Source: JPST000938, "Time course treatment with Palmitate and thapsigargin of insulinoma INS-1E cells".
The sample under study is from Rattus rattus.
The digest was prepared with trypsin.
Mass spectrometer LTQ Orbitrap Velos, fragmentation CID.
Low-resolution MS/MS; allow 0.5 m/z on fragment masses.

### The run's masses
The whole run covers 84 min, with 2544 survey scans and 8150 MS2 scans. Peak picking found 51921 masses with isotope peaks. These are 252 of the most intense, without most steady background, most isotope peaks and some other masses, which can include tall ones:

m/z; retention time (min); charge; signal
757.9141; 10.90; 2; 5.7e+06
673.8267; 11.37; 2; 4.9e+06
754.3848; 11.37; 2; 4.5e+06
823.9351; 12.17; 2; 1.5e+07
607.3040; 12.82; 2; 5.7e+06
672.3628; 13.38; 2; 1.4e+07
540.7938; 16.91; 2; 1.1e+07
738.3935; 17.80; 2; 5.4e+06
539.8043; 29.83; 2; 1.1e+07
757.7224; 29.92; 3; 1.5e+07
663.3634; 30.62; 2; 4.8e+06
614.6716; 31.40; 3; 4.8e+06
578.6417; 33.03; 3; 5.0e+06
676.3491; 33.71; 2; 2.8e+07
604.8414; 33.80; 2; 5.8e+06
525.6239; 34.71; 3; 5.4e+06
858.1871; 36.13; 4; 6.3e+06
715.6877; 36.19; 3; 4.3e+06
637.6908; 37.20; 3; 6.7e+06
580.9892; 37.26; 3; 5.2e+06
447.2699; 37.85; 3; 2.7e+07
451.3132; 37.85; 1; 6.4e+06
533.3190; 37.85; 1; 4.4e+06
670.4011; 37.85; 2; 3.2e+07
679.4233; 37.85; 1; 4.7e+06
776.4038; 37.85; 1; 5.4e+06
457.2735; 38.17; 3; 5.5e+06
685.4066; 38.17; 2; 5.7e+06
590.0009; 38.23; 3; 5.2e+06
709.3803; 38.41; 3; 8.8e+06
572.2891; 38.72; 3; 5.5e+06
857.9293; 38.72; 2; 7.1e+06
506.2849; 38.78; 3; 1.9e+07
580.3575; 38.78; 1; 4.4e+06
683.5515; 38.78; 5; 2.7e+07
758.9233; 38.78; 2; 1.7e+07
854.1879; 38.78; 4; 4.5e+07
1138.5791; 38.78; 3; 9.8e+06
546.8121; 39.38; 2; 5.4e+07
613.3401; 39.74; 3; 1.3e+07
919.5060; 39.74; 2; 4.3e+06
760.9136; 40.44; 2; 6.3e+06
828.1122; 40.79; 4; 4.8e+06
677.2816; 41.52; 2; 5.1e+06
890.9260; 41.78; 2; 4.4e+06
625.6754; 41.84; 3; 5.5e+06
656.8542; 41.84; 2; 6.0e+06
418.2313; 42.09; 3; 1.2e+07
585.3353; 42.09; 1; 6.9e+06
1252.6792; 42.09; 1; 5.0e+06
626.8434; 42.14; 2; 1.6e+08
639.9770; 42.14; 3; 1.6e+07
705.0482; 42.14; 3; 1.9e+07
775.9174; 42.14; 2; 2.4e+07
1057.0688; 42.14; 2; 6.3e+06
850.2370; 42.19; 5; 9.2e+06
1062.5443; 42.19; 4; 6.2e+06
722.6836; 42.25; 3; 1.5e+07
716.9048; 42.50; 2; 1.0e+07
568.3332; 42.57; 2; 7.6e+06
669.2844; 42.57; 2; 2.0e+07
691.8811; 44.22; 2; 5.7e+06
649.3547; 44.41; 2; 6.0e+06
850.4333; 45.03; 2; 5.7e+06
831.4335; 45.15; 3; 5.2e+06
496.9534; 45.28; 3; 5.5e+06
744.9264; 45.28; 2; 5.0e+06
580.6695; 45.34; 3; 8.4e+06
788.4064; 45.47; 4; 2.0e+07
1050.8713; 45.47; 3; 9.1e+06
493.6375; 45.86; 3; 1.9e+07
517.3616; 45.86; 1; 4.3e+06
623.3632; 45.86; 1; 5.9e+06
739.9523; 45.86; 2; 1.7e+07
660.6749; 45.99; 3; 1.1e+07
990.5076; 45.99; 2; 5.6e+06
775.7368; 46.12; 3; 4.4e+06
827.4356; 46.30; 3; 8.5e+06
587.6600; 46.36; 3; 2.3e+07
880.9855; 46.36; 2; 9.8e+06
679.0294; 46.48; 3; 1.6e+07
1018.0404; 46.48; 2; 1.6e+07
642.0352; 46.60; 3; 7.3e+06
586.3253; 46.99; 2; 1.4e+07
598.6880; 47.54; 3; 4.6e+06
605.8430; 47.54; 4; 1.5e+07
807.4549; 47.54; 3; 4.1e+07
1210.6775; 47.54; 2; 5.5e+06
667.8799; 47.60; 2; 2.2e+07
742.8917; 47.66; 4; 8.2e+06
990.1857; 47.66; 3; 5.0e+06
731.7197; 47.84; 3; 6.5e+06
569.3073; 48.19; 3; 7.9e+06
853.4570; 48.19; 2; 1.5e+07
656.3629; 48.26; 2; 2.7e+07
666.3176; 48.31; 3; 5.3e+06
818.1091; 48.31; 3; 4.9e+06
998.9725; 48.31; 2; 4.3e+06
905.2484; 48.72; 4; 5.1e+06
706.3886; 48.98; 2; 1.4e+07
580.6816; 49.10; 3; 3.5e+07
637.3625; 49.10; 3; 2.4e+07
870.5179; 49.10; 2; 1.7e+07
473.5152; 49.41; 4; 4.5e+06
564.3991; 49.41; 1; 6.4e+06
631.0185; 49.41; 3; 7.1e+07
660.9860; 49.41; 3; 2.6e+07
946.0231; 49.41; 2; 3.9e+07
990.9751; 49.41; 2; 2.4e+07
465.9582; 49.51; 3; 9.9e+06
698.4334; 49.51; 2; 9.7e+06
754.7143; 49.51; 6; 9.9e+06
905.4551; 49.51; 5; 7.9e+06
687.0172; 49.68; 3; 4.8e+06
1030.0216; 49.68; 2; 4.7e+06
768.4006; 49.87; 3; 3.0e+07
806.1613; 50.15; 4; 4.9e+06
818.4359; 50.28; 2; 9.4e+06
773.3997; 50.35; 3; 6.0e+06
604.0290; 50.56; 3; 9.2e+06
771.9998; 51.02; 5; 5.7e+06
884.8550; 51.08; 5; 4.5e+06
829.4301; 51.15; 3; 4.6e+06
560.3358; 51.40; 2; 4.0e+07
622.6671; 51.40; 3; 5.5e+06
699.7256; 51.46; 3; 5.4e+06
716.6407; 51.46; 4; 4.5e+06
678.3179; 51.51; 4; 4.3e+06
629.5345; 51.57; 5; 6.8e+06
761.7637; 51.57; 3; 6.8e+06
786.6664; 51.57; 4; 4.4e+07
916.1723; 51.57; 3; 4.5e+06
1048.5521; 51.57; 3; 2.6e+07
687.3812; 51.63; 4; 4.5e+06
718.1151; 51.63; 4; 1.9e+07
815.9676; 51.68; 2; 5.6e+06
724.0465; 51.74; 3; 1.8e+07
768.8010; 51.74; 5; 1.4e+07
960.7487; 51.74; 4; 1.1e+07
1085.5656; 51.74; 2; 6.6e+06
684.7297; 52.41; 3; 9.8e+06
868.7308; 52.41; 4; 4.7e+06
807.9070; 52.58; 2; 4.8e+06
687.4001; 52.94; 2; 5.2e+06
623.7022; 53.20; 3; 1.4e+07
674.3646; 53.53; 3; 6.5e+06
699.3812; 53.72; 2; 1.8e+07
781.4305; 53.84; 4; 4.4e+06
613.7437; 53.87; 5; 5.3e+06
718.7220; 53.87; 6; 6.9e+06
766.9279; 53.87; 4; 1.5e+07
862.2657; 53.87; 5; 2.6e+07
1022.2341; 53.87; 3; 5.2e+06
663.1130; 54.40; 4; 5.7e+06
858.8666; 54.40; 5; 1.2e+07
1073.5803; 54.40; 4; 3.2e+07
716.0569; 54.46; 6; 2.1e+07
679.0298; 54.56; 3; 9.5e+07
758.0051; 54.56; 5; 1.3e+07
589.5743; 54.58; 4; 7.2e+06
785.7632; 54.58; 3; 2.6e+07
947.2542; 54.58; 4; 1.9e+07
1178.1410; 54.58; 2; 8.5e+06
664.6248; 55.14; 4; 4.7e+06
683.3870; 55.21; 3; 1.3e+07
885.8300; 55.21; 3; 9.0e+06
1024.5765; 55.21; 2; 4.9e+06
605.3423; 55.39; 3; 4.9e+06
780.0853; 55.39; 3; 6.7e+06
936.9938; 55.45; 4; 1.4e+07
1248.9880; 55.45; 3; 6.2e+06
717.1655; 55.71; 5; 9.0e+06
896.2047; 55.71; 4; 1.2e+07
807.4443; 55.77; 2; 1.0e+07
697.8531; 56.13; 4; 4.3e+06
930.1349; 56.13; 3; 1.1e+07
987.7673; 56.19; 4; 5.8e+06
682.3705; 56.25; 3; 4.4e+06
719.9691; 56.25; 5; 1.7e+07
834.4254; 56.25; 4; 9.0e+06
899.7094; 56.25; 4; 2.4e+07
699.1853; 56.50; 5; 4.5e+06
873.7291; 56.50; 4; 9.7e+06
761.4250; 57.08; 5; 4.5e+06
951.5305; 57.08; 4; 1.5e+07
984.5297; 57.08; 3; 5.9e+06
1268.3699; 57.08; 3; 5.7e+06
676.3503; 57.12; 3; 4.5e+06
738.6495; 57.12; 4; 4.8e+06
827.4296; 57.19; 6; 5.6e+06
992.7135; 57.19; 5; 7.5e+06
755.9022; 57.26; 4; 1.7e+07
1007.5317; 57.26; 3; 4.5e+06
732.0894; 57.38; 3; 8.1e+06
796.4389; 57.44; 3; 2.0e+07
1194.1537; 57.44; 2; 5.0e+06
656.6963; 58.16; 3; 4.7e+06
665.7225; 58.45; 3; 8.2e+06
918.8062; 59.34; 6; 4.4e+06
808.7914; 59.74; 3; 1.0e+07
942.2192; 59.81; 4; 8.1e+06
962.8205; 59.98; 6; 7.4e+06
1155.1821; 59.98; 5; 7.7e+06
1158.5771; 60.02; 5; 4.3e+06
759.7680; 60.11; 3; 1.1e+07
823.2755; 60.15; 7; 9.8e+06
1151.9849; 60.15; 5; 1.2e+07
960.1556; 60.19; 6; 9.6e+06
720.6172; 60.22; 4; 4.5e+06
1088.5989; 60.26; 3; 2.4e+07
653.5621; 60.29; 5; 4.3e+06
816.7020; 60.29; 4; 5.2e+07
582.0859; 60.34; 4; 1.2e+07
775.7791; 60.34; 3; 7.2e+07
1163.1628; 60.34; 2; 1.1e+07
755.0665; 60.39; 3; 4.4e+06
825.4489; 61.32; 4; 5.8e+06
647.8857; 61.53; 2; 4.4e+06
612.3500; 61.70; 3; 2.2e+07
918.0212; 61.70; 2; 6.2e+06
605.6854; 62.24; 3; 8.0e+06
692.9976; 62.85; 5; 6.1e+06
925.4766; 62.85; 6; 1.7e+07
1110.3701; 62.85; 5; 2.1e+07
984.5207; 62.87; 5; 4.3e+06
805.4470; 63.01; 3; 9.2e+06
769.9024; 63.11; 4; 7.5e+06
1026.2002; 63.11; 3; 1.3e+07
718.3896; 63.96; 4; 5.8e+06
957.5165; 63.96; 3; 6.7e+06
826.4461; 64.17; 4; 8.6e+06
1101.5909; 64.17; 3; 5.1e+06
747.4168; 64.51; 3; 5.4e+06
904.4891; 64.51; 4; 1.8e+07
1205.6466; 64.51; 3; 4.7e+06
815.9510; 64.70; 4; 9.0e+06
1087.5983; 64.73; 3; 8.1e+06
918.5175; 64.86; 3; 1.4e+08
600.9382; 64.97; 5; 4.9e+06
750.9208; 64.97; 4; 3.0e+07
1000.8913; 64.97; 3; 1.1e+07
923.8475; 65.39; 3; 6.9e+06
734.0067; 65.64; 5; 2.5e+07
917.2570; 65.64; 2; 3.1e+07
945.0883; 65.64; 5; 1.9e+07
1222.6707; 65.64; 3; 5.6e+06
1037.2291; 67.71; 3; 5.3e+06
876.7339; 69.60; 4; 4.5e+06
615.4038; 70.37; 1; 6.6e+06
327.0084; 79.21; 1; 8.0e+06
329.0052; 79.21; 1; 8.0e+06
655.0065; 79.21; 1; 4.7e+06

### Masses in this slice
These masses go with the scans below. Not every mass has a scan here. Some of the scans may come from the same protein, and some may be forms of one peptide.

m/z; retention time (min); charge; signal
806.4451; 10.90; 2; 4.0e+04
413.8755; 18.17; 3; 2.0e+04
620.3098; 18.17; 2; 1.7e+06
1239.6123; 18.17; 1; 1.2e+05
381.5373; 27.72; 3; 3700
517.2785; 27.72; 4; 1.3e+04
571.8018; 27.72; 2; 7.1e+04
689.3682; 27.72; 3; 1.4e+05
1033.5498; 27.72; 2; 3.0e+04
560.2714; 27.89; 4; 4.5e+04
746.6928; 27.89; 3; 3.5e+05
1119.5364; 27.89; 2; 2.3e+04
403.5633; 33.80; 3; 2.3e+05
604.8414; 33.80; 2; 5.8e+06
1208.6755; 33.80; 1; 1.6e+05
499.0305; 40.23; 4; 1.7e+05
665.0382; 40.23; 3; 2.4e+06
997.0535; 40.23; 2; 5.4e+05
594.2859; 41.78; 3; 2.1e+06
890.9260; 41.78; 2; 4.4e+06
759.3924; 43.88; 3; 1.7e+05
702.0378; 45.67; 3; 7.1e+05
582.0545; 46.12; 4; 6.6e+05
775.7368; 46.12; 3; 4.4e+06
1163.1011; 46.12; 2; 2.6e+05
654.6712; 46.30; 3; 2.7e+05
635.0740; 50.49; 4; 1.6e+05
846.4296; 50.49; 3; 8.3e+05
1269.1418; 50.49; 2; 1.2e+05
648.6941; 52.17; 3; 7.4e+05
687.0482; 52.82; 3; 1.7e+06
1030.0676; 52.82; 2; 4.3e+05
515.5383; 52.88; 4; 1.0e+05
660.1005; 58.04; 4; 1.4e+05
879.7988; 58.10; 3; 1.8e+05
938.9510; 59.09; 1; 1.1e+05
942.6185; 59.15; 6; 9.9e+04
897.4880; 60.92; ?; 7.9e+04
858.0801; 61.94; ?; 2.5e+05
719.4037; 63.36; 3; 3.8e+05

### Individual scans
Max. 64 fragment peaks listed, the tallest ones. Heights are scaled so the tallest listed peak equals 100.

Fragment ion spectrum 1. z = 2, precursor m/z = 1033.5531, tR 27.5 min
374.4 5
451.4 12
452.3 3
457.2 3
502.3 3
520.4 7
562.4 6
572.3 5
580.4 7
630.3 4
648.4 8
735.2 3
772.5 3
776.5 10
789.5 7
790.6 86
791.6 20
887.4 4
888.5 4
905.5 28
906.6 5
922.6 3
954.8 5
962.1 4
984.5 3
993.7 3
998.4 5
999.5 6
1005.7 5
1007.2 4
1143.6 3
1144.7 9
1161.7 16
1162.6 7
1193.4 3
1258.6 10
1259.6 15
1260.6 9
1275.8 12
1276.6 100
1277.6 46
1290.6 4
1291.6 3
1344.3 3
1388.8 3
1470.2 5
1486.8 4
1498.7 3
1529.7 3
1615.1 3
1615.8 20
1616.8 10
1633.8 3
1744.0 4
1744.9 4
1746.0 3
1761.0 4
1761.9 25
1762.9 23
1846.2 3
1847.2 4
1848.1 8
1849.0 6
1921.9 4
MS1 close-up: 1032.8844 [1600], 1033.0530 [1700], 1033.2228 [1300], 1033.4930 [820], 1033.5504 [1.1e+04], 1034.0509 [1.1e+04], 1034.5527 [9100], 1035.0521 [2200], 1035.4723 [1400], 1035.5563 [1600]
What each peak is:
451.4	y1
452.3	y1 iso1
502.3	b2-H2O
520.4	b2
562.4	y2-H2O
580.4	y2
630.3	b3-H2O
648.4	b3
772.5	y4-H2O
776.5	b4
790.6	y4
791.6	y4 iso1
887.4	b5-H2O
905.5	b5 or y5
1005.7	a6
1144.7	y7-NH3 or b7-NH3
1161.7	y7 or b7
1258.6	b8-H2O
1259.6	b8-NH3
1260.6	b8-NH3 iso1
1276.6	b8
1277.6	b8 iso1
1290.6	y8
1291.6	y8 iso1
1486.8	b10
1529.7	y10-NH3
1615.8	b11
1616.8	b11 iso1
Match: [+304.2054]-SQQQEQQDPLEK[+304.2054] 99%

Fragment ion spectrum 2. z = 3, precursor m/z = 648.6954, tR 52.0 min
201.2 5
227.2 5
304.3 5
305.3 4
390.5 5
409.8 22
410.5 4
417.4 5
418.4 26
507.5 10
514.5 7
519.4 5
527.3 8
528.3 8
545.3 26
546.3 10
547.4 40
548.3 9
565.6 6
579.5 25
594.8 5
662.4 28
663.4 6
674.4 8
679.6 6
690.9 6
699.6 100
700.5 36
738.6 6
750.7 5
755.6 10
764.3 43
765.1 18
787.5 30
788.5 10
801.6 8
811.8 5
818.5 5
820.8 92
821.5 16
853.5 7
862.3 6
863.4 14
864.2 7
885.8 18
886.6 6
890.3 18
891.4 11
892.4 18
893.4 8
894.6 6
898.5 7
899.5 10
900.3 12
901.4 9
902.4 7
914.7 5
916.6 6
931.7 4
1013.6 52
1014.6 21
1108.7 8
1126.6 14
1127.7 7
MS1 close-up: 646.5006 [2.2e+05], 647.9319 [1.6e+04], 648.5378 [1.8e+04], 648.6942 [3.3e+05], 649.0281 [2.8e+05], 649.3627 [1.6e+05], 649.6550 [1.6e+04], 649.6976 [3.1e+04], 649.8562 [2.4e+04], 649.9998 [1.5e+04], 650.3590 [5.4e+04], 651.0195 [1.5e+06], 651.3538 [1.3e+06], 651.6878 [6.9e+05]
What each peak is:
304.3	y2
409.8	b4 2+
417.4	y3
418.4	b1
507.5	y8 2+
519.4	a2
527.3	y4-H2O
545.3	y4
546.3	y4 iso1
547.4	b2
548.3	b2 iso1
579.5	b7 2+
662.4	b3
663.4	b3 iso1
674.4	y5
699.6	y11 2+
755.6	b10-H2O 2+ or y12-NH3 2+
764.3	y12 2+ or b10 2+
787.5	y6
788.5	y6 iso1
801.6	b4-NH3
818.5	b4
820.8	b11 2+
885.8	b12 2+
898.5	y7-H2O
899.5	y7-NH3
916.6	y7
931.7	b5
1013.6	y8
1014.6	y8 iso1
1108.7	y9-H2O
1126.6	y9
1127.7	y9 iso1
Match: [+304.2054]-IEDRIPELEQLER 99%

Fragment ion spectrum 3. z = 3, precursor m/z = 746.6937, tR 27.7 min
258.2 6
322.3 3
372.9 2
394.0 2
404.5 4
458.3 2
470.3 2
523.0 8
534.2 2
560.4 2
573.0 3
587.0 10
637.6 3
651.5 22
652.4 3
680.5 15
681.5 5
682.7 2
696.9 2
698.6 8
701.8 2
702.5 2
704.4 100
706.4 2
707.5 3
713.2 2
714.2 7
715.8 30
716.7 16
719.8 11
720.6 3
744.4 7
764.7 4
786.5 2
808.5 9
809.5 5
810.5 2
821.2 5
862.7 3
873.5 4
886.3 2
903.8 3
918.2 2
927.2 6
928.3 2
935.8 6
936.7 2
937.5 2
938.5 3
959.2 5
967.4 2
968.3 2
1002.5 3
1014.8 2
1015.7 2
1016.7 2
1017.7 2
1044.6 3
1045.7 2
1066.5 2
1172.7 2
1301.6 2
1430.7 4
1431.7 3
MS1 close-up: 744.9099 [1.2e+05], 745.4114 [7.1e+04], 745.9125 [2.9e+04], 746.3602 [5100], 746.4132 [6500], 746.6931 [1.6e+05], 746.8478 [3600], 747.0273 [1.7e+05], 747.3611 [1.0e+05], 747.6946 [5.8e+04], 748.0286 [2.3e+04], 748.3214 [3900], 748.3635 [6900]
What each peak is:
322.3	y2
394.0	b4 2+
523.0	b6 2+
560.4	b2
587.0	b7 2+
651.5	b8 2+
715.8	b9 2+
764.7	b10 2+
786.5	b4
808.5	y6
809.5	y6 iso1
821.2	b11 2+
918.2	y14 2+
937.5	y7
959.2	b13 2+
1044.6	b6
1045.7	b6 iso1
1066.5	y8
1172.7	b7
1430.7	b9
1431.7	b9 iso1
Match: [+304.2054]-VRPEEEQEEPLM[+15.9949]EM[+15.9949]R 99%

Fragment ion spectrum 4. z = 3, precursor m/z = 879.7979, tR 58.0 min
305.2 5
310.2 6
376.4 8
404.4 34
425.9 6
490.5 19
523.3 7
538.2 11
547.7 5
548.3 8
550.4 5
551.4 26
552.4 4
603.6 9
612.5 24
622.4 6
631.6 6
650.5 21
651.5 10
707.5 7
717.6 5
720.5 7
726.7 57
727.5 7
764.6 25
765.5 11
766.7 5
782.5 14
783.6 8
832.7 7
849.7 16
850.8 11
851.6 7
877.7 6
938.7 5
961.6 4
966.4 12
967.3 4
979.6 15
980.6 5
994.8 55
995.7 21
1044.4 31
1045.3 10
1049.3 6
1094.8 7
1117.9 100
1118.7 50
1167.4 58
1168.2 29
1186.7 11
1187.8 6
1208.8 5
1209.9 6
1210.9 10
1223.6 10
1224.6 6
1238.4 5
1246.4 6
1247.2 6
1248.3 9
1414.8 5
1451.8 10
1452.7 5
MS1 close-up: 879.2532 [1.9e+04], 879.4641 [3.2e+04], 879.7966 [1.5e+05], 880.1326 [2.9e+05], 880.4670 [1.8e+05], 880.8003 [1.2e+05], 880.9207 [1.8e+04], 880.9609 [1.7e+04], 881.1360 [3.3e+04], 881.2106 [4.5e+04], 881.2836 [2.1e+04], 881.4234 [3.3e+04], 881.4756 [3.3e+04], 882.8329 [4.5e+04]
What each peak is:
376.4	a1
404.4	b1
425.9	y7 2+
490.5	y8 2+
551.4	b2
552.4	b2 iso1
603.6	y10-H2O 2+
612.5	y10 2+
622.4	a3
650.5	b3 or b10 2+
707.5	b4
717.6	y12-H2O 2+
720.5	y6-NH3
726.7	y12 2+
764.6	b5
765.5	b5 iso1
849.7	a6
877.7	b6
961.6	y8-H2O
966.4	y17 2+
979.6	y8
980.6	y8 iso1
994.8	y18 2+
1044.4	y19 2+
1094.8	y9
1117.9	y20 2+
1186.7	b9
1187.8	b9 iso1
1223.6	y10
1224.6	y10 iso1
1414.8	b11
1451.8	y12
1452.7	y12 iso1
Match: [+304.2054]-VFVGGLPPDIDEDEITASFRR 99%

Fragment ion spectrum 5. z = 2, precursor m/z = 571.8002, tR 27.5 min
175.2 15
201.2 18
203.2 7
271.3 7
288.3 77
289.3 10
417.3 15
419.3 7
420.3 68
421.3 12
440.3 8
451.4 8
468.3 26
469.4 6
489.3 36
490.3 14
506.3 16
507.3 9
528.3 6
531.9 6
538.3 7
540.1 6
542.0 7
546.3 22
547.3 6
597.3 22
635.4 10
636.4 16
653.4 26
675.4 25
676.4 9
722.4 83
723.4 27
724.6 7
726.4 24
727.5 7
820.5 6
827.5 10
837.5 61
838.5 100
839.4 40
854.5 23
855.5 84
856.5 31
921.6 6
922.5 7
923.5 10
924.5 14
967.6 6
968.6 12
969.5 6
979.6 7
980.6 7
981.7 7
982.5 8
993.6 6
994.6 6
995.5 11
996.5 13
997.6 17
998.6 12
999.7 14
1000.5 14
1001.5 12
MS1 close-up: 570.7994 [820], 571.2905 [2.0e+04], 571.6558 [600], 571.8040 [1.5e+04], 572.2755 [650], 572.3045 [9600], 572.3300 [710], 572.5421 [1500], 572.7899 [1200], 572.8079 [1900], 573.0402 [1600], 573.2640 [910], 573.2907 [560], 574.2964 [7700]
What each peak is:
175.2	y1
271.3	y2-NH3
288.3	y2
420.3	b1
421.3	b1 iso1
489.3	b2-H2O
490.3	b2-H2O iso1
636.4	y6
653.4	a4
723.4	y7
827.5	a6
837.5	b6-H2O
855.5	b6
856.5	b6 iso1
968.6	b7
969.5	b7 iso1
Match: [+304.2054]-DSSSSSLR 85%; or another sequence or form 15%

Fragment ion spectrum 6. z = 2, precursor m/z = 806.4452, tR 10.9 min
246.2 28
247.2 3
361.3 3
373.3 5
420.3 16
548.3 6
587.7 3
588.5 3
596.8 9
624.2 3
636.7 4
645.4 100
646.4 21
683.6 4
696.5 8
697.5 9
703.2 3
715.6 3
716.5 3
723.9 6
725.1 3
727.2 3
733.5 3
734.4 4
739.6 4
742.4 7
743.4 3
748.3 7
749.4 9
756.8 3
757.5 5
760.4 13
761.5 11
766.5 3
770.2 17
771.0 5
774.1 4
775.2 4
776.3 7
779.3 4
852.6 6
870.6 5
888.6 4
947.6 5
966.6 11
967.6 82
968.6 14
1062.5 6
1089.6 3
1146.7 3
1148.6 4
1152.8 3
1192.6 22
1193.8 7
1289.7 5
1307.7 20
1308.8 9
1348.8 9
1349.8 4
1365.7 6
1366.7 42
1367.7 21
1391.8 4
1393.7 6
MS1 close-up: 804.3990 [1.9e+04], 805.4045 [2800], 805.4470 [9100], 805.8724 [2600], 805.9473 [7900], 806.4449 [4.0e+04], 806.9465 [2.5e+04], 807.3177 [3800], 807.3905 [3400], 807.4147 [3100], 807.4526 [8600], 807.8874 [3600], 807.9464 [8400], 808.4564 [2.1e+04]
What each peak is:
246.2	y2
361.3	y3
420.3	b1
596.8	y8 2+
645.4	y6
646.4	y6 iso1
742.4	y7-H2O
760.4	y7
852.6	b2
967.6	b3
968.6	b3 iso1
1152.8	b5
1192.6	y8
1193.8	y8 iso1
1348.8	b7-H2O
1366.7	b7
1367.7	b7 iso1
Match: [+304.2054]-DK[+304.2054]DGQVDAR 99%

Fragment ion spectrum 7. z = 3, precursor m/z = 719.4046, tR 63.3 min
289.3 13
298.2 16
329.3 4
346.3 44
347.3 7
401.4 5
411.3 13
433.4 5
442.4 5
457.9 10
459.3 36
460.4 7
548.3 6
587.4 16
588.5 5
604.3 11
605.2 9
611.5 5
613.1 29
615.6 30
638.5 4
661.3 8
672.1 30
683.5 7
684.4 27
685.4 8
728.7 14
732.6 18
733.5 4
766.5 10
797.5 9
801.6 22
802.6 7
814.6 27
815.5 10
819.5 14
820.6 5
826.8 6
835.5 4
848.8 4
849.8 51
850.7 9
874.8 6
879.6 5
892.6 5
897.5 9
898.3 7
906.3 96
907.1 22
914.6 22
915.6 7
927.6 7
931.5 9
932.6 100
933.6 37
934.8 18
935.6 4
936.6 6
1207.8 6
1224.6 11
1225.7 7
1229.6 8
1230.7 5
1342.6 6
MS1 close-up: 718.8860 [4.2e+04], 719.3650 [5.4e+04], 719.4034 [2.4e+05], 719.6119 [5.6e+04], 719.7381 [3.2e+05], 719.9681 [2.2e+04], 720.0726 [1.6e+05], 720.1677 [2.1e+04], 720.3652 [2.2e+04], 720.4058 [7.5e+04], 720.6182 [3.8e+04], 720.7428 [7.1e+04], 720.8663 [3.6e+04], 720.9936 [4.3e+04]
What each peak is:
289.3	y2
346.3	y3
433.4	b1
442.4	y4-NH3
459.3	y4
460.4	y4 iso1
548.3	b2
587.4	y5
588.5	y5 iso1
613.1	y11 2+
615.6	b9 2+
672.1	b10 2+
683.5	y6-H2O
684.4	y6-NH3
685.4	y6-NH3 iso1
728.7	b11 2+
732.6	b4
733.5	b4 iso1
797.5	y7-NH3
801.6	b5-H2O
814.6	y7
815.5	y7 iso1
819.5	b5
820.6	b5 iso1
849.8	b13 2+
906.3	b14 2+
914.6	b6-H2O
927.6	y8
932.6	b6
933.6	b6 iso1
1207.8	y11-NH3
1224.6	y11
1225.7	y11 iso1
1229.6	b9
1230.7	b9 iso1
Match: [+304.2054]-QDLASLPAELINQIGNR 99%

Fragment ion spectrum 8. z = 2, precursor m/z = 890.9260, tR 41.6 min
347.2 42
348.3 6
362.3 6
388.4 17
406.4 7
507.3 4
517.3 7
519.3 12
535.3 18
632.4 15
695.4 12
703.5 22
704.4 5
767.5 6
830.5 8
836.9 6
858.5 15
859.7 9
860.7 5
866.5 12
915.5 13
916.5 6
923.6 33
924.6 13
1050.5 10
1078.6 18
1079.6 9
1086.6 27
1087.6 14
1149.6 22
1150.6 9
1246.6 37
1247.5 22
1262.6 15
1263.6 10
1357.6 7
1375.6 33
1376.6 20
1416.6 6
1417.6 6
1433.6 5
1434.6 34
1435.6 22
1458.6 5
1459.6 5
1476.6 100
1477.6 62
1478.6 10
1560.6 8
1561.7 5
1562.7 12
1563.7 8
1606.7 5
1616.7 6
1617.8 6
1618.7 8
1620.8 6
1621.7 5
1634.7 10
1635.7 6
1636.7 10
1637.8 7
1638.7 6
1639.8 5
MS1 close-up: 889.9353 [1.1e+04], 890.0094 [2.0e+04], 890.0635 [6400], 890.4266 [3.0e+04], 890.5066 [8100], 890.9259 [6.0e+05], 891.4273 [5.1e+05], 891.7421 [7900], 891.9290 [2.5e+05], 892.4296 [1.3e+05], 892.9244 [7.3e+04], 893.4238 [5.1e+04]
What each peak is:
347.2	y3
406.4	b1
507.3	a2
517.3	b2-H2O
519.3	y5
535.3	b2
632.4	y6
695.4	b3
703.5	y7
704.4	y7 iso1
830.5	a4
858.5	b4
859.7	b4 iso1
866.5	y8
915.5	b5
916.5	b5 iso1
923.6	y9
924.6	y9 iso1
1050.5	a6
1078.6	b6
1079.6	b6 iso1
1086.6	y10
1087.6	y10 iso1
1149.6	b7
1150.6	b7 iso1
1246.6	y11
1247.5	y11 iso1
1262.6	b8
1263.6	b8 iso1
1357.6	y12-H2O
1375.6	y12
1376.6	y12 iso1
1416.6	b10-H2O
1434.6	b10
1435.6	b10 iso1
1606.7	b12
Match: [+304.2054]-TEC[+57.0215]YGYALGDATR 99%

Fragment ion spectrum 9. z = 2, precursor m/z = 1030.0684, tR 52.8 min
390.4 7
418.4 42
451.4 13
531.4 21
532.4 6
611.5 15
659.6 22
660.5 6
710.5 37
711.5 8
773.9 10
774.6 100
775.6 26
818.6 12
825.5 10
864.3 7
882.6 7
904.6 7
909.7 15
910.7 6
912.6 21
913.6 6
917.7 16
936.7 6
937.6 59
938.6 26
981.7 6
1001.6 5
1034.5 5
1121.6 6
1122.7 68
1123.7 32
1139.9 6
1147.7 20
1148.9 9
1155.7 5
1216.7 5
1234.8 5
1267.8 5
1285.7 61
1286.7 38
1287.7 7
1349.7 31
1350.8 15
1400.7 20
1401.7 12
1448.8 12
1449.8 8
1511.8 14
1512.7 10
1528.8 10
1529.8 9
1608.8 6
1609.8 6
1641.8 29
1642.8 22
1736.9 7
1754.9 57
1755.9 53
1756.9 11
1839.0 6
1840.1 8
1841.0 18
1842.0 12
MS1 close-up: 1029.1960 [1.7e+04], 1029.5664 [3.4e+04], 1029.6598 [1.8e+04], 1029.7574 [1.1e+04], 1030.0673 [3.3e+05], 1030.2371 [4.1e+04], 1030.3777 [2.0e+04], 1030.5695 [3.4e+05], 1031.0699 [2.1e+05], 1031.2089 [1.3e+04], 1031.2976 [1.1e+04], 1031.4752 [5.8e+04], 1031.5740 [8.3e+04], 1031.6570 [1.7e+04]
What each peak is:
390.4	a1
418.4	b1
451.4	y1
531.4	b2
532.4	b2 iso1
611.5	y2
659.6	b3
660.5	b3 iso1
710.5	y3
711.5	y3 iso1
774.6	b4
775.6	b4 iso1
825.5	y4
909.7	a5
912.6	y5
913.6	y5 iso1
937.6	b5
938.6	b5 iso1
1122.7	y7
1123.7	y7 iso1
1147.7	b7
1148.9	b7 iso1
1216.7	b8-H2O
1234.8	b8
1267.8	y8-H2O
1285.7	y8
1286.7	y8 iso1
1349.7	b9
1350.8	b9 iso1
1400.7	y9
1401.7	y9 iso1
1448.8	b10
1449.8	b10 iso1
1511.8	y10-NH3
1512.7	y10-NH3 iso1
1528.8	y10
1529.8	y10 iso1
1608.8	b11
1609.8	b11 iso1
1641.8	y11
1642.8	y11 iso1
Match: [+304.2054]-LLQDYPISDVC[+57.0215]K[+304.2054] 99%

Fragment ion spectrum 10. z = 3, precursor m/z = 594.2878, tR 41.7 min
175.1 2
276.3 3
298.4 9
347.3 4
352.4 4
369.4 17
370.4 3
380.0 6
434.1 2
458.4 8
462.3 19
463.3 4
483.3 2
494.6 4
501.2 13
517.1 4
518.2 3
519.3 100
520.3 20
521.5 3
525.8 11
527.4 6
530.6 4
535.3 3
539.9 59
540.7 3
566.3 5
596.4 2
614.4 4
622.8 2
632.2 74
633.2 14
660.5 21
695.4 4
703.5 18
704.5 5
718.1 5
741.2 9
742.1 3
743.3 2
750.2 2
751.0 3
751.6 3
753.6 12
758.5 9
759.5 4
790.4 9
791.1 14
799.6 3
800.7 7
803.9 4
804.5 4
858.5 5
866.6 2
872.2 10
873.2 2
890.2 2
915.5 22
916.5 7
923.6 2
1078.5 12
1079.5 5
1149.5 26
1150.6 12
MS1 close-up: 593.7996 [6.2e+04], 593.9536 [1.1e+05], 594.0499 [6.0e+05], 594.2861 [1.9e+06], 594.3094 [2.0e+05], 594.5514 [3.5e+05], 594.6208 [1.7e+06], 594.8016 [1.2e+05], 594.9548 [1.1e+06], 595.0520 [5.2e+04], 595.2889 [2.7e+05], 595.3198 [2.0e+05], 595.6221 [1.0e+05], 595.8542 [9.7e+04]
The same neutral mass as scan 8, at another charge and at about the same time. The peaks in common include scan 8's b4, b5, b6, b7, y3, y5, y7 and y9.
What each peak is:
175.1	y1
276.3	y2
347.3	y3
352.4	y7 2+
462.3	y4
463.3	y4 iso1
519.3	y5
520.3	y5 iso1
535.3	b2
539.9	b6 2+
566.3	b7-H2O 2+
632.2	b8 2+
660.5	b9 2+
695.4	b3
703.5	y7
704.5	y7 iso1
753.6	b11 2+
858.5	b4
915.5	b5
916.5	b5 iso1
923.6	y9
1078.5	b6
1079.5	b6 iso1
1149.5	b7
1150.6	b7 iso1
Match: [+304.2054]-TEC[+57.0215]YGYALGDATR 99%

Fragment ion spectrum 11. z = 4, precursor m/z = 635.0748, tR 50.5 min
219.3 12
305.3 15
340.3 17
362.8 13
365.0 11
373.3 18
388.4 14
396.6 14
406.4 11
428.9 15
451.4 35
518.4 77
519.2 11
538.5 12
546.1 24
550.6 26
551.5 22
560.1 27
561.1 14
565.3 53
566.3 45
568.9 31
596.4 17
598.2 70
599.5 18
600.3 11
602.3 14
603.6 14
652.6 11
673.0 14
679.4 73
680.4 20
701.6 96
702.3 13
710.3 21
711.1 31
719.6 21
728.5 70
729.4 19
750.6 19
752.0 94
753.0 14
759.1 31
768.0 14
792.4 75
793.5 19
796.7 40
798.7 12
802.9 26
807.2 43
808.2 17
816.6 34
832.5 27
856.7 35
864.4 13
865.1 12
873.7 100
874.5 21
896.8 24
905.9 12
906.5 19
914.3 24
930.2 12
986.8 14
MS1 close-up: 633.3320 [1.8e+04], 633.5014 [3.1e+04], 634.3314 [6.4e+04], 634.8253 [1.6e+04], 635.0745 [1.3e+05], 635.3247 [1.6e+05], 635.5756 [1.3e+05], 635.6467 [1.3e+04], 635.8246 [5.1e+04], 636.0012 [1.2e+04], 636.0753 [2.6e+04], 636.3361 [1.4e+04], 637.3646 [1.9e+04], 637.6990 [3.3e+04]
What each peak is:
406.4	b1
428.9	y4 2+
565.3	y2
673.0	y8 2+
679.4	b3
680.4	b3 iso1
701.6	y9 2+
719.6	b10 2+
728.5	y3
729.4	y3 iso1
752.0	y10 2+
759.1	b11-H2O 2+
768.0	b11 2+
792.4	b4
793.5	b4 iso1
816.6	y11 2+
832.5	b12-H2O 2+
856.7	y4
873.7	y12 2+
906.5	b5
930.2	y13 2+
986.8	y14 2+ or b14 2+
Match: [+304.2054]-TC[+57.0215]LLNETGDEPFQYK[+304.2054]N 99%

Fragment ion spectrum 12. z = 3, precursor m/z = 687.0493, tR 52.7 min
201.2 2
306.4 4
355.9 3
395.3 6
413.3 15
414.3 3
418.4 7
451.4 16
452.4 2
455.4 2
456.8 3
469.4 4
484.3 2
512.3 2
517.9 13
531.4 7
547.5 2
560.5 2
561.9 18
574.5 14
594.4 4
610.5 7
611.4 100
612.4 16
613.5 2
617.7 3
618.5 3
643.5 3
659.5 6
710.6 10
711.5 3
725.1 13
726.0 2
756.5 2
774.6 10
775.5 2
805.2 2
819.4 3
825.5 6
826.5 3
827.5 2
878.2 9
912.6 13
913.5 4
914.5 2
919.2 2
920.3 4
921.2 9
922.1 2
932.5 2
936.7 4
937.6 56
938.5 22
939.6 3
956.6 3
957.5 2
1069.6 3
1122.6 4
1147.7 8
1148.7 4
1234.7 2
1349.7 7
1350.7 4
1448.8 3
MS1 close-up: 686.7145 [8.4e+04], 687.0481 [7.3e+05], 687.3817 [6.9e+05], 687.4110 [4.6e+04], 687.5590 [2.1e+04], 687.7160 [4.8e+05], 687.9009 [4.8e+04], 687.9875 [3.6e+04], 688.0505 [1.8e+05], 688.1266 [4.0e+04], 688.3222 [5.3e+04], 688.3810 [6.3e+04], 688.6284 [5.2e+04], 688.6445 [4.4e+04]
The same neutral mass as scan 9, in a different charge state and at about the same time. Shared peaks include that scan's b9, b10, y1, y2, y3, y4, y5 and y7.
What each peak is:
306.4	y2 2+
355.9	y3 2+
413.3	y4 2+
418.4	b1
451.4	y1
452.4	y1 iso1
456.8	y5 2+
517.9	b6 2+
531.4	b2
561.9	y7 2+
574.5	b7 2+
594.4	y2-NH3
611.4	y2
612.4	y2 iso1
643.5	y8 2+
659.5	b3
710.6	y3
711.5	y3 iso1
725.1	b10 2+
774.6	b4
775.5	b4 iso1
805.2	b11 2+
825.5	y4
826.5	y4 iso1
912.6	y5
913.5	y5 iso1
937.6	b5
938.5	b5 iso1
1122.6	y7
1147.7	b7
1148.7	b7 iso1
1234.7	b8
1349.7	b9
1350.7	b9 iso1
1448.8	b10
Match: [+304.2054]-LLQDYPISDVC[+57.0215]K[+304.2054] 99%

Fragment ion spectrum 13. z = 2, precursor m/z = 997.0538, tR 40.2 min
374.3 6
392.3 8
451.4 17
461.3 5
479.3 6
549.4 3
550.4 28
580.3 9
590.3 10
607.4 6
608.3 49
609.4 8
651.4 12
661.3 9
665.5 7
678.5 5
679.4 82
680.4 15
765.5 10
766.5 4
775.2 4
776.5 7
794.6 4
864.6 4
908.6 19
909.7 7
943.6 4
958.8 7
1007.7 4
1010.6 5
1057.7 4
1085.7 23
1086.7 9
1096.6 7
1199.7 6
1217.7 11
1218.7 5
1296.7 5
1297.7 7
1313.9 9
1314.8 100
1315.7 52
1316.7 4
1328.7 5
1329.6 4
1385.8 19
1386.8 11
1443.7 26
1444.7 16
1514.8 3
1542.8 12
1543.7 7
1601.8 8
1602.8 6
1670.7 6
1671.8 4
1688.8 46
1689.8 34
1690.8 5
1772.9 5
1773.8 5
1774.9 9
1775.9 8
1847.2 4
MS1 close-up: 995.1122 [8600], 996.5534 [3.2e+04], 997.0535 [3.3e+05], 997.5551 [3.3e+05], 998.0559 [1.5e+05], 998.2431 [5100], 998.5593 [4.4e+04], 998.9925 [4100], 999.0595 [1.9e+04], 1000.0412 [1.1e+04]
What each peak is:
392.3	b1
451.4	y1
461.3	b2-H2O
479.3	b2
550.4	y2
580.3	a3
590.3	b3-H2O
608.3	b3
651.4	a4
661.3	b4-H2O
665.5	y3
679.4	b4
680.4	b4 iso1
794.6	y4
908.6	y5
909.7	y5 iso1
1007.7	y6
1057.7	a8
1085.7	b8
1086.7	b8 iso1
1217.7	y8
1218.7	y8 iso1
1296.7	y9-H2O
1297.7	y9-NH3
1314.8	y9
1315.7	y9 iso1
1328.7	b10
1329.6	b10 iso1
1385.8	y10
1386.8	y10 iso1
1443.7	b11
1444.7	b11 iso1
1542.8	b12
1543.7	b12 iso1
1601.8	y12
1602.8	y12 iso1
Match: [+304.2054]-SSEAPPLVNEDVK[+304.2054] 99%

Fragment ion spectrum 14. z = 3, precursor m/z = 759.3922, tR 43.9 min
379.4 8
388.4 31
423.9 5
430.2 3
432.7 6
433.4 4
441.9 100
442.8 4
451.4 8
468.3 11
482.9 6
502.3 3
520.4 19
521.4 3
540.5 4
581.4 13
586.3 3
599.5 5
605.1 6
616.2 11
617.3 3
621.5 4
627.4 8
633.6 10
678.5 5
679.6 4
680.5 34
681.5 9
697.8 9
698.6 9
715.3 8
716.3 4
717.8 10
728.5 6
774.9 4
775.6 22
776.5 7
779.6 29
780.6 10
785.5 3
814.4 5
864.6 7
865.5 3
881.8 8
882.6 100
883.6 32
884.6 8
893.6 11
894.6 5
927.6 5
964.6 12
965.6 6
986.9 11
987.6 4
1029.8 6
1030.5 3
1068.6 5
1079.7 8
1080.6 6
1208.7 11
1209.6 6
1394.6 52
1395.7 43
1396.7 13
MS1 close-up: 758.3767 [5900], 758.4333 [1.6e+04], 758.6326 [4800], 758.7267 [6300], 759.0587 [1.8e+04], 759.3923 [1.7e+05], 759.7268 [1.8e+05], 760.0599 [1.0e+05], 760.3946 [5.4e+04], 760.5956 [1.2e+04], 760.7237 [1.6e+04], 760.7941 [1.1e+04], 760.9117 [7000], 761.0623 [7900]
What each peak is: no ion series assigned
Match: unknown

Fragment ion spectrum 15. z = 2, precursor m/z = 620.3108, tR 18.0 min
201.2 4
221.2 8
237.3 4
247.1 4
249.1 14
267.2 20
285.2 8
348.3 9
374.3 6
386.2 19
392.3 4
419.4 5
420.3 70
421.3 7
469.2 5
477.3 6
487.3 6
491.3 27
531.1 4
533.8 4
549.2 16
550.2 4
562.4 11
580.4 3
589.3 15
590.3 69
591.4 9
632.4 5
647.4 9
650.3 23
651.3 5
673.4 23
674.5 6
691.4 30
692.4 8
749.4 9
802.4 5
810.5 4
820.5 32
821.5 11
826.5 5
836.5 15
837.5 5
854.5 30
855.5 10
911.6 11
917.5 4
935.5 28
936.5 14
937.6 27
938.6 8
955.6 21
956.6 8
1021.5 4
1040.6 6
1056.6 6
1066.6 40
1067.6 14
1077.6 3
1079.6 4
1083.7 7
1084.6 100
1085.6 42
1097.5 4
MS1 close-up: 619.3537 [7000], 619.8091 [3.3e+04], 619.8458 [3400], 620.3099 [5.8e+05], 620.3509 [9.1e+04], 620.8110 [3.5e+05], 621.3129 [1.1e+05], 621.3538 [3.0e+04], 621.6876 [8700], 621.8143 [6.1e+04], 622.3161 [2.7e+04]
What each peak is:
267.2	y2-H2O
285.2	y2
386.2	y3
392.3	a1
420.3	b1
421.3	b1 iso1
491.3	b2
549.2	y4
550.2	y4 iso1
562.4	a3
590.3	b3
591.4	b3 iso1
632.4	y5-H2O
650.3	y5
651.3	y5 iso1
673.4	b4-H2O
674.5	b4-H2O iso1
691.4	b4
692.4	b4 iso1
749.4	y6
802.4	y7-H2O
820.5	y7
821.5	y7 iso1
826.5	a5
836.5	b5-H2O
854.5	b5
855.5	b5 iso1
937.6	b6-H2O
938.6	b6-H2O iso1
955.6	b6
956.6	b6 iso1
1056.6	a7
1066.6	b7-H2O
1067.6	b7-H2O iso1
1084.6	b7
1085.6	b7 iso1
Match: [+304.2054]-DAVTYTEH 99%

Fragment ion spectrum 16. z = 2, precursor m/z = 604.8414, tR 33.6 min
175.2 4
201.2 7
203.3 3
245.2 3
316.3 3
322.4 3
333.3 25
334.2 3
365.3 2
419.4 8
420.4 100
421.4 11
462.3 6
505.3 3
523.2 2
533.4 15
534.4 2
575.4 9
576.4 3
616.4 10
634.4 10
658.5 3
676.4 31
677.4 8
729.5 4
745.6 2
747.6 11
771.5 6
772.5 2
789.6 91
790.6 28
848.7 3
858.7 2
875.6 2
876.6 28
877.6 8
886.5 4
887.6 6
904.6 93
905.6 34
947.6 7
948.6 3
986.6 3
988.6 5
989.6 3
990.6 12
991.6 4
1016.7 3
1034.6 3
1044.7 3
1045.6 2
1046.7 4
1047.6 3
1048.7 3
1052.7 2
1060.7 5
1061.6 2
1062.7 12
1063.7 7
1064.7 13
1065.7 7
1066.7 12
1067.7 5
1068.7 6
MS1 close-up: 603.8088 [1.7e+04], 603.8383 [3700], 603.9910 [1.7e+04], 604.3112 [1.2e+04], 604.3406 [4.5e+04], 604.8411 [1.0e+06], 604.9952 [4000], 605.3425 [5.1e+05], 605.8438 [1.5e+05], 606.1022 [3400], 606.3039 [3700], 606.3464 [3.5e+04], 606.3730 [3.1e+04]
What each peak is:
175.2	y1
245.2	y2-NH3
316.3	y3-NH3
333.3	y3
420.4	b1
421.4	b1 iso1
462.3	y4
505.3	a2
533.4	b2
534.4	b2 iso1
575.4	y5
576.4	y5 iso1
616.4	b3-H2O
634.4	b3
658.5	y6-H2O
676.4	y6
677.4	y6 iso1
729.5	b4-H2O
747.6	b4
771.5	y7-H2O
789.6	y7
790.6	y7 iso1
876.6	b5
877.6	b5 iso1
947.6	b6
948.6	b6 iso1
1016.7	b7-H2O
1034.6	b7
Match: [+304.2054]-DITLEASR 99%

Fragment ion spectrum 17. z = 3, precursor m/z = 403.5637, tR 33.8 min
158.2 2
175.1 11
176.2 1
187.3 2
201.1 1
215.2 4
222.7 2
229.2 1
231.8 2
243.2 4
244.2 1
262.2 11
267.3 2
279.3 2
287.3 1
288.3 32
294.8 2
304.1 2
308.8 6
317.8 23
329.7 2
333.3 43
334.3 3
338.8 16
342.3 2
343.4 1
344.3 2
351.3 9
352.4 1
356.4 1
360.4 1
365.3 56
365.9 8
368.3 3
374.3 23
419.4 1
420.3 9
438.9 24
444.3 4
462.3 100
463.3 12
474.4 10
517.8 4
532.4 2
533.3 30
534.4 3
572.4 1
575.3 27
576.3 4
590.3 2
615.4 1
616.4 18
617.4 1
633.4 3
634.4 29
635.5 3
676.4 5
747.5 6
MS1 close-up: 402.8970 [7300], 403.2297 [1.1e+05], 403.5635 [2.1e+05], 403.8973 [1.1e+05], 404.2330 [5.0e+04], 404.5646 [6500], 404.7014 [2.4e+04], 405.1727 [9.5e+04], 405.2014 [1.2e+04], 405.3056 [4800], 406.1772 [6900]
The same neutral mass as scan 16, at another charge and at about the same time. Recurring here: that scan's b2, b3, b4, y1, y3, y4, y5 and y6.
What each peak is:
158.2	y1-NH3
175.1	y1
222.7	y4-H2O 2+
262.2	y2
279.3	y5-H2O 2+
288.3	y5 2+
317.8	b3 2+
333.3	y3
338.8	y6 2+
365.3	b4-H2O 2+
374.3	b4 2+
420.3	b1
438.9	b5 2+
444.3	y4-H2O
462.3	y4
463.3	y4 iso1
474.4	b6 2+
517.8	b7 2+
533.3	b2
534.4	b2 iso1
575.3	y5
576.3	y5 iso1
616.4	b3-H2O
617.4	b3-H2O iso1
634.4	b3
635.5	b3 iso1
676.4	y6
747.5	b4
Match: [+304.2054]-DITLEASR 99%

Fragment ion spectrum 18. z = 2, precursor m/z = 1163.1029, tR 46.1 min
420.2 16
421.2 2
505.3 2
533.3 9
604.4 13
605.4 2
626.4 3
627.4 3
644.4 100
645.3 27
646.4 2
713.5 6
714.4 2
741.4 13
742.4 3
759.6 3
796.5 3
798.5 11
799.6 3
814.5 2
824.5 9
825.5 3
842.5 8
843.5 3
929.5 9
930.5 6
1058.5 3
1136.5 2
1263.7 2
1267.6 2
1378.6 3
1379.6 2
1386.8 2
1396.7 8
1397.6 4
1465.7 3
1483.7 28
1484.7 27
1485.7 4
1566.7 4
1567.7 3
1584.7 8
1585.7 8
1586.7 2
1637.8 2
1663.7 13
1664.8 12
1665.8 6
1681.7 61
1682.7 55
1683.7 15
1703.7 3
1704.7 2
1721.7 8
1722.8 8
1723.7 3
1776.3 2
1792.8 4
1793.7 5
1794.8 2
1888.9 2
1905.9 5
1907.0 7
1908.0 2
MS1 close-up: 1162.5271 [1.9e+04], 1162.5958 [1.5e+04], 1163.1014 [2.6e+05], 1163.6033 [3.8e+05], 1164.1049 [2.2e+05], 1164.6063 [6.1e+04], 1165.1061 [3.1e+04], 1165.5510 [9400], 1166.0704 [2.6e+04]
What each peak is:
420.2	b1
421.2	b1 iso1
505.3	a2
533.3	b2
604.4	b3
605.4	b3 iso1
626.4	y6-H2O
644.4	y6
645.3	y6 iso1
713.5	a4
741.4	b4
824.5	b5-H2O
825.5	b5-H2O iso1
842.5	b5
843.5	b5 iso1
929.5	y9
930.5	y9 iso1
1058.5	y10
1267.6	b9
1378.6	b10-H2O
1386.8	y13
1396.7	b10
1397.6	b10 iso1
1465.7	y14-H2O
1483.7	y14
1484.7	y14 iso1
1584.7	y15
1585.7	y15 iso1
1663.7	b13-H2O
1664.8	b13-H2O iso1
1681.7	b13
1682.7	b13 iso1
1703.7	y16-H2O
1721.7	y16
1722.8	y16 iso1
1792.8	y17
1793.7	y17 iso1
1888.9	y18-NH3
1905.9	y18
1907.0	y18 iso1
Match: [+304.2054]-DLAHTPSQLEGLDPATEAR 99%

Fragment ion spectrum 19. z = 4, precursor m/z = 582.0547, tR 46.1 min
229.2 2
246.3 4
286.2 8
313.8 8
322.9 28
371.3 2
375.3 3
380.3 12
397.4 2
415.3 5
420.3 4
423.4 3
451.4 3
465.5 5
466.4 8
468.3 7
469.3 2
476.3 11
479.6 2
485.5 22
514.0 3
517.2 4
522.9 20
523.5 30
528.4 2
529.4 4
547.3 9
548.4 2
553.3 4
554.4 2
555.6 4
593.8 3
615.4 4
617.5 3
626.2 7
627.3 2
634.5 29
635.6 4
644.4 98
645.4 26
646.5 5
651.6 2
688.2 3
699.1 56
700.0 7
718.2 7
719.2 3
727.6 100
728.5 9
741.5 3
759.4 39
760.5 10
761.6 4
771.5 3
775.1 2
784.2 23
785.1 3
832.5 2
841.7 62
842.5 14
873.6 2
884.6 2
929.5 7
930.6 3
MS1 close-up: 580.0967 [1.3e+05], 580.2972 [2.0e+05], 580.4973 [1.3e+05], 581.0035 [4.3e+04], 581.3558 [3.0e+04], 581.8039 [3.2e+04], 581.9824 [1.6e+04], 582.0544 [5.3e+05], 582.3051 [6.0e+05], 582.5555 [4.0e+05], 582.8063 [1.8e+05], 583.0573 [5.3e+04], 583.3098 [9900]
The same neutral mass as scan 18, in a different charge state and at about the same time. Shared peaks include that scan's b1, b4, y6 and y9.
What each peak is:
229.2	y2-NH3
246.3	y2
322.9	y6 2+
375.3	y3
380.3	y7 2+
420.3	b1
476.3	y4
529.4	y5-H2O
547.3	y5
548.4	y5 iso1
634.5	b9 2+
644.4	y6
645.4	y6 iso1
699.1	b10 2+
727.6	b11 2+
741.5	b4
759.4	y7
760.5	y7 iso1
784.2	b12 2+ or y15-H2O 2+
841.7	b13 2+
929.5	y9
930.6	y9 iso1
Match: [+304.2054]-DLAHTPSQLEGLDPATEAR 99%

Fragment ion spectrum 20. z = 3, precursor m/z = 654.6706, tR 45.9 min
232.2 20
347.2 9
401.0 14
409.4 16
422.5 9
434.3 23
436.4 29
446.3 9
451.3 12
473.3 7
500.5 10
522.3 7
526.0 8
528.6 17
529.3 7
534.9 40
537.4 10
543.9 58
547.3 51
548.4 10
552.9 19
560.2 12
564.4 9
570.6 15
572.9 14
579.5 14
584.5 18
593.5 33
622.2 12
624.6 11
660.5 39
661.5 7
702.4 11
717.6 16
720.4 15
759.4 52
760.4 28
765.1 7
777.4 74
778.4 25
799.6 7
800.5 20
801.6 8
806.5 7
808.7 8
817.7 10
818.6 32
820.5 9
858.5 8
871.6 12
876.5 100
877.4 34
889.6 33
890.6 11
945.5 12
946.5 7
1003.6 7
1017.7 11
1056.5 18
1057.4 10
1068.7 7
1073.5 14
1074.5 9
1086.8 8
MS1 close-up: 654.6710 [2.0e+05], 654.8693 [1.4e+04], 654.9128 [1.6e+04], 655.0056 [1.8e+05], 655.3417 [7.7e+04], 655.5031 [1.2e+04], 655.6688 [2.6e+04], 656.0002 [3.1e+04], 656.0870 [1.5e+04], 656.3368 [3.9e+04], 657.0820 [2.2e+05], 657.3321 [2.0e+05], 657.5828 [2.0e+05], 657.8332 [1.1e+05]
What each peak is:
232.2	y2
347.2	y3
434.3	b1
446.3	y4
473.3	y9 2+
534.9	b8-H2O 2+
537.4	y10 2+
543.9	b8 2+
547.3	b2
548.4	b2 iso1
560.2	y5
572.9	y11 2+
584.5	b9-H2O 2+
593.5	b9 2+
622.2	b10 2+
660.5	b3
661.5	b3 iso1
717.6	b4
720.4	y6
759.4	b12 2+ or y7-H2O
765.1	y15 2+
777.4	y7
778.4	y7 iso1
799.6	b13-H2O 2+
800.5	b5-H2O
801.6	b5-H2O iso1
808.7	b13 2+
818.6	b5
858.5	y8-H2O
871.6	b6-H2O
876.5	y8
877.4	y8 iso1
889.6	b6
890.6	b6 iso1
945.5	y9
946.5	y9 iso1
1017.7	b7
1056.5	y10-NH3
1057.4	y10-NH3 iso1
1068.7	b8-H2O
1073.5	y10
1074.5	y10 iso1
1086.8	b8
Match: [+304.2054]-EILGTAQS[-18.0106]VGC[+57.0215]NVDGR 85%; or another sequence or form 15%

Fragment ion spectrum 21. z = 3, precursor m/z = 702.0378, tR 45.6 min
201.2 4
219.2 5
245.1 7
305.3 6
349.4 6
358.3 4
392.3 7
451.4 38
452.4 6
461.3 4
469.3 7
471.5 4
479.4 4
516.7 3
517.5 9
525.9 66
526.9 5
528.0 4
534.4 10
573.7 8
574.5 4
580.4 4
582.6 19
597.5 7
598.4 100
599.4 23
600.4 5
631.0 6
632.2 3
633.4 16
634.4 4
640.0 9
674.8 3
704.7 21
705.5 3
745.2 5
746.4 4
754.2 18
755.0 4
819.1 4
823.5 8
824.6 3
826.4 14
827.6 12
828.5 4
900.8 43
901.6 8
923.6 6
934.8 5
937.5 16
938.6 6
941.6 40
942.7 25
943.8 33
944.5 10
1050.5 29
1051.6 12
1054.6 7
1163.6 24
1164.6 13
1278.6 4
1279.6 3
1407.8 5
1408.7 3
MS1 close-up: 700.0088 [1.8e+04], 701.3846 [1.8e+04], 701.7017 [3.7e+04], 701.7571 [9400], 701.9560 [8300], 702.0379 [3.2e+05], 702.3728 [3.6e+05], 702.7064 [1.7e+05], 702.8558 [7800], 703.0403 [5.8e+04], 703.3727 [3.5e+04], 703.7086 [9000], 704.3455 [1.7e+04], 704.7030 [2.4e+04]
What each peak is:
349.4	y3 2+
392.3	b1
451.4	y1
452.4	y1 iso1
461.3	b2-H2O
469.3	b6 2+
479.4	b2
525.9	b7 2+
580.4	y2-H2O
582.6	b8 2+
598.4	y2
599.4	y2 iso1
631.0	b9-H2O 2+
640.0	b9 2+
704.7	b10 2+
754.2	b11 2+
823.5	b5
824.6	b5 iso1
826.4	y4
923.6	y5-H2O
937.5	b6
938.6	b6 iso1
941.6	y5
942.7	y5 iso1
1050.5	b7
1051.6	b7 iso1
1054.6	y6
1163.6	b8
1164.6	b8 iso1
1278.6	b9
1279.6	b9 iso1
1407.8	b10
1408.7	b10 iso1
Match: [+304.2054]-SSSQENLLDEVM[+15.9949]K[+304.2054] 99%

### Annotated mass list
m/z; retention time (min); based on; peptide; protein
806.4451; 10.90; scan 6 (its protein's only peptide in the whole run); [+304.2054]-DK[+304.2054]DGQVDAR; Zmynd8 (rests on one peptide)
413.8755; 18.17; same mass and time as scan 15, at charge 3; [+304.2054]-DAVTYTEH; H4c2
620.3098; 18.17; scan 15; [+304.2054]-DAVTYTEH; H4c2
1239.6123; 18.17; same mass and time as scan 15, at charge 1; [+304.2054]-DAVTYTEH; H4c2
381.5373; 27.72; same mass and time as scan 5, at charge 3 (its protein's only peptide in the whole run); [+304.2054]-DSSSSSLR; Pclo (rests on one peptide)
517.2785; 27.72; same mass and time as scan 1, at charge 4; [+304.2054]-SQQQEQQDPLEK[+304.2054]; Cpeb4
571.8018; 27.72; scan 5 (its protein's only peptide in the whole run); [+304.2054]-DSSSSSLR; Pclo (rests on one peptide)
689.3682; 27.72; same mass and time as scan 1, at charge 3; [+304.2054]-SQQQEQQDPLEK[+304.2054]; Cpeb4
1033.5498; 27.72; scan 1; [+304.2054]-SQQQEQQDPLEK[+304.2054]; Cpeb4
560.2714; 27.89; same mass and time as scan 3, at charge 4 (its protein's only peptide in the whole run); [+304.2054]-VRPEEEQEEPLM[+15.9949]EM[+15.9949]R; Pigo (rests on one peptide)
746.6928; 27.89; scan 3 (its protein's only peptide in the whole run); [+304.2054]-VRPEEEQEEPLM[+15.9949]EM[+15.9949]R; Pigo (rests on one peptide)
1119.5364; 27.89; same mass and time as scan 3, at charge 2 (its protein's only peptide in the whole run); [+304.2054]-VRPEEEQEEPLM[+15.9949]EM[+15.9949]R; Pigo (rests on one peptide)
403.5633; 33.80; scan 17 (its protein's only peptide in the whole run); [+304.2054]-DITLEASR; Ppp2r2a (rests on one peptide)
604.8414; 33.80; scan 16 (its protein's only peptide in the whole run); [+304.2054]-DITLEASR; Ppp2r2a (rests on one peptide)
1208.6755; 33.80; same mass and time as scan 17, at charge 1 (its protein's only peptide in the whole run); [+304.2054]-DITLEASR; Ppp2r2a (rests on one peptide)
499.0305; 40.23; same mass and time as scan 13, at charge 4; [+304.2054]-SSEAPPLVNEDVK[+304.2054]; Rpn1
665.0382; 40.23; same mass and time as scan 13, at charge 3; [+304.2054]-SSEAPPLVNEDVK[+304.2054]; Rpn1
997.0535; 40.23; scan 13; [+304.2054]-SSEAPPLVNEDVK[+304.2054]; Rpn1
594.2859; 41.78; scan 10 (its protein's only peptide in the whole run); [+304.2054]-TEC[+57.0215]YGYALGDATR; Ppp5c (rests on one peptide)
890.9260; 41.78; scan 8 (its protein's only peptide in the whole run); [+304.2054]-TEC[+57.0215]YGYALGDATR; Ppp5c (rests on one peptide)
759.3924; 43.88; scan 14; unknown; -
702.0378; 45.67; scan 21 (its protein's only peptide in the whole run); [+304.2054]-SSSQENLLDEVM[+15.9949]K[+304.2054]; Ccdc88a (rests on one peptide)
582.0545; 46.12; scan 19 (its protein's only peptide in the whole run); [+304.2054]-DLAHTPSQLEGLDPATEAR; Ccnk (rests on one peptide)
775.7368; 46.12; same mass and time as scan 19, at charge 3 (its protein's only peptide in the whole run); [+304.2054]-DLAHTPSQLEGLDPATEAR; Ccnk (rests on one peptide)
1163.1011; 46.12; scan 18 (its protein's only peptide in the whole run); [+304.2054]-DLAHTPSQLEGLDPATEAR; Ccnk (rests on one peptide)
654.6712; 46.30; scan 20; [+304.2054]-EILGTAQS[-18.0106]VGC[+57.0215]NVDGR; Rpl12
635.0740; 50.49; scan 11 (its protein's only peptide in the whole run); [+304.2054]-TC[+57.0215]LLNETGDEPFQYK[+304.2054]N; Glul (rests on one peptide)
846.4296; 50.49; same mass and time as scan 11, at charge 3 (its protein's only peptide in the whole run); [+304.2054]-TC[+57.0215]LLNETGDEPFQYK[+304.2054]N; Glul (rests on one peptide)
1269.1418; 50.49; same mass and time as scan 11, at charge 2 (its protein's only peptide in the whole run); [+304.2054]-TC[+57.0215]LLNETGDEPFQYK[+304.2054]N; Glul (rests on one peptide)
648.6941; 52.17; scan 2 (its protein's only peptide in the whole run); [+304.2054]-IEDRIPELEQLER; Utp6 (rests on one peptide)
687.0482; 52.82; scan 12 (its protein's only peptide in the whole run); [+304.2054]-LLQDYPISDVC[+57.0215]K[+304.2054]; Tbc1d13 (rests on one peptide)
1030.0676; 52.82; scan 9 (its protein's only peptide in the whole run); [+304.2054]-LLQDYPISDVC[+57.0215]K[+304.2054]; Tbc1d13 (rests on one peptide)
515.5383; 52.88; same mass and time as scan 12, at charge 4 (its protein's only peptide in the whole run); [+304.2054]-LLQDYPISDVC[+57.0215]K[+304.2054]; Tbc1d13 (rests on one peptide)
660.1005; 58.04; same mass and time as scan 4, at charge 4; [+304.2054]-VFVGGLPPDIDEDEITASFRR; Cpeb4
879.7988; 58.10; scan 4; [+304.2054]-VFVGGLPPDIDEDEITASFRR; Cpeb4
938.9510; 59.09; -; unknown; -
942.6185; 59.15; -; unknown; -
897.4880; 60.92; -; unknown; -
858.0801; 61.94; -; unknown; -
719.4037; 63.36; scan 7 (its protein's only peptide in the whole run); [+304.2054]-QDLASLPAELINQIGNR; Nacc1 (rests on one peptide)

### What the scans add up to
- Scans 1 and 4: 2 peptides of Cytoplasmic polyadenylation element binding protein 4 (Cpeb4, A0A0G2K3Y6, Rattus norvegicus). These scans cover residues 82-93 and 474-494 of its 729 residues.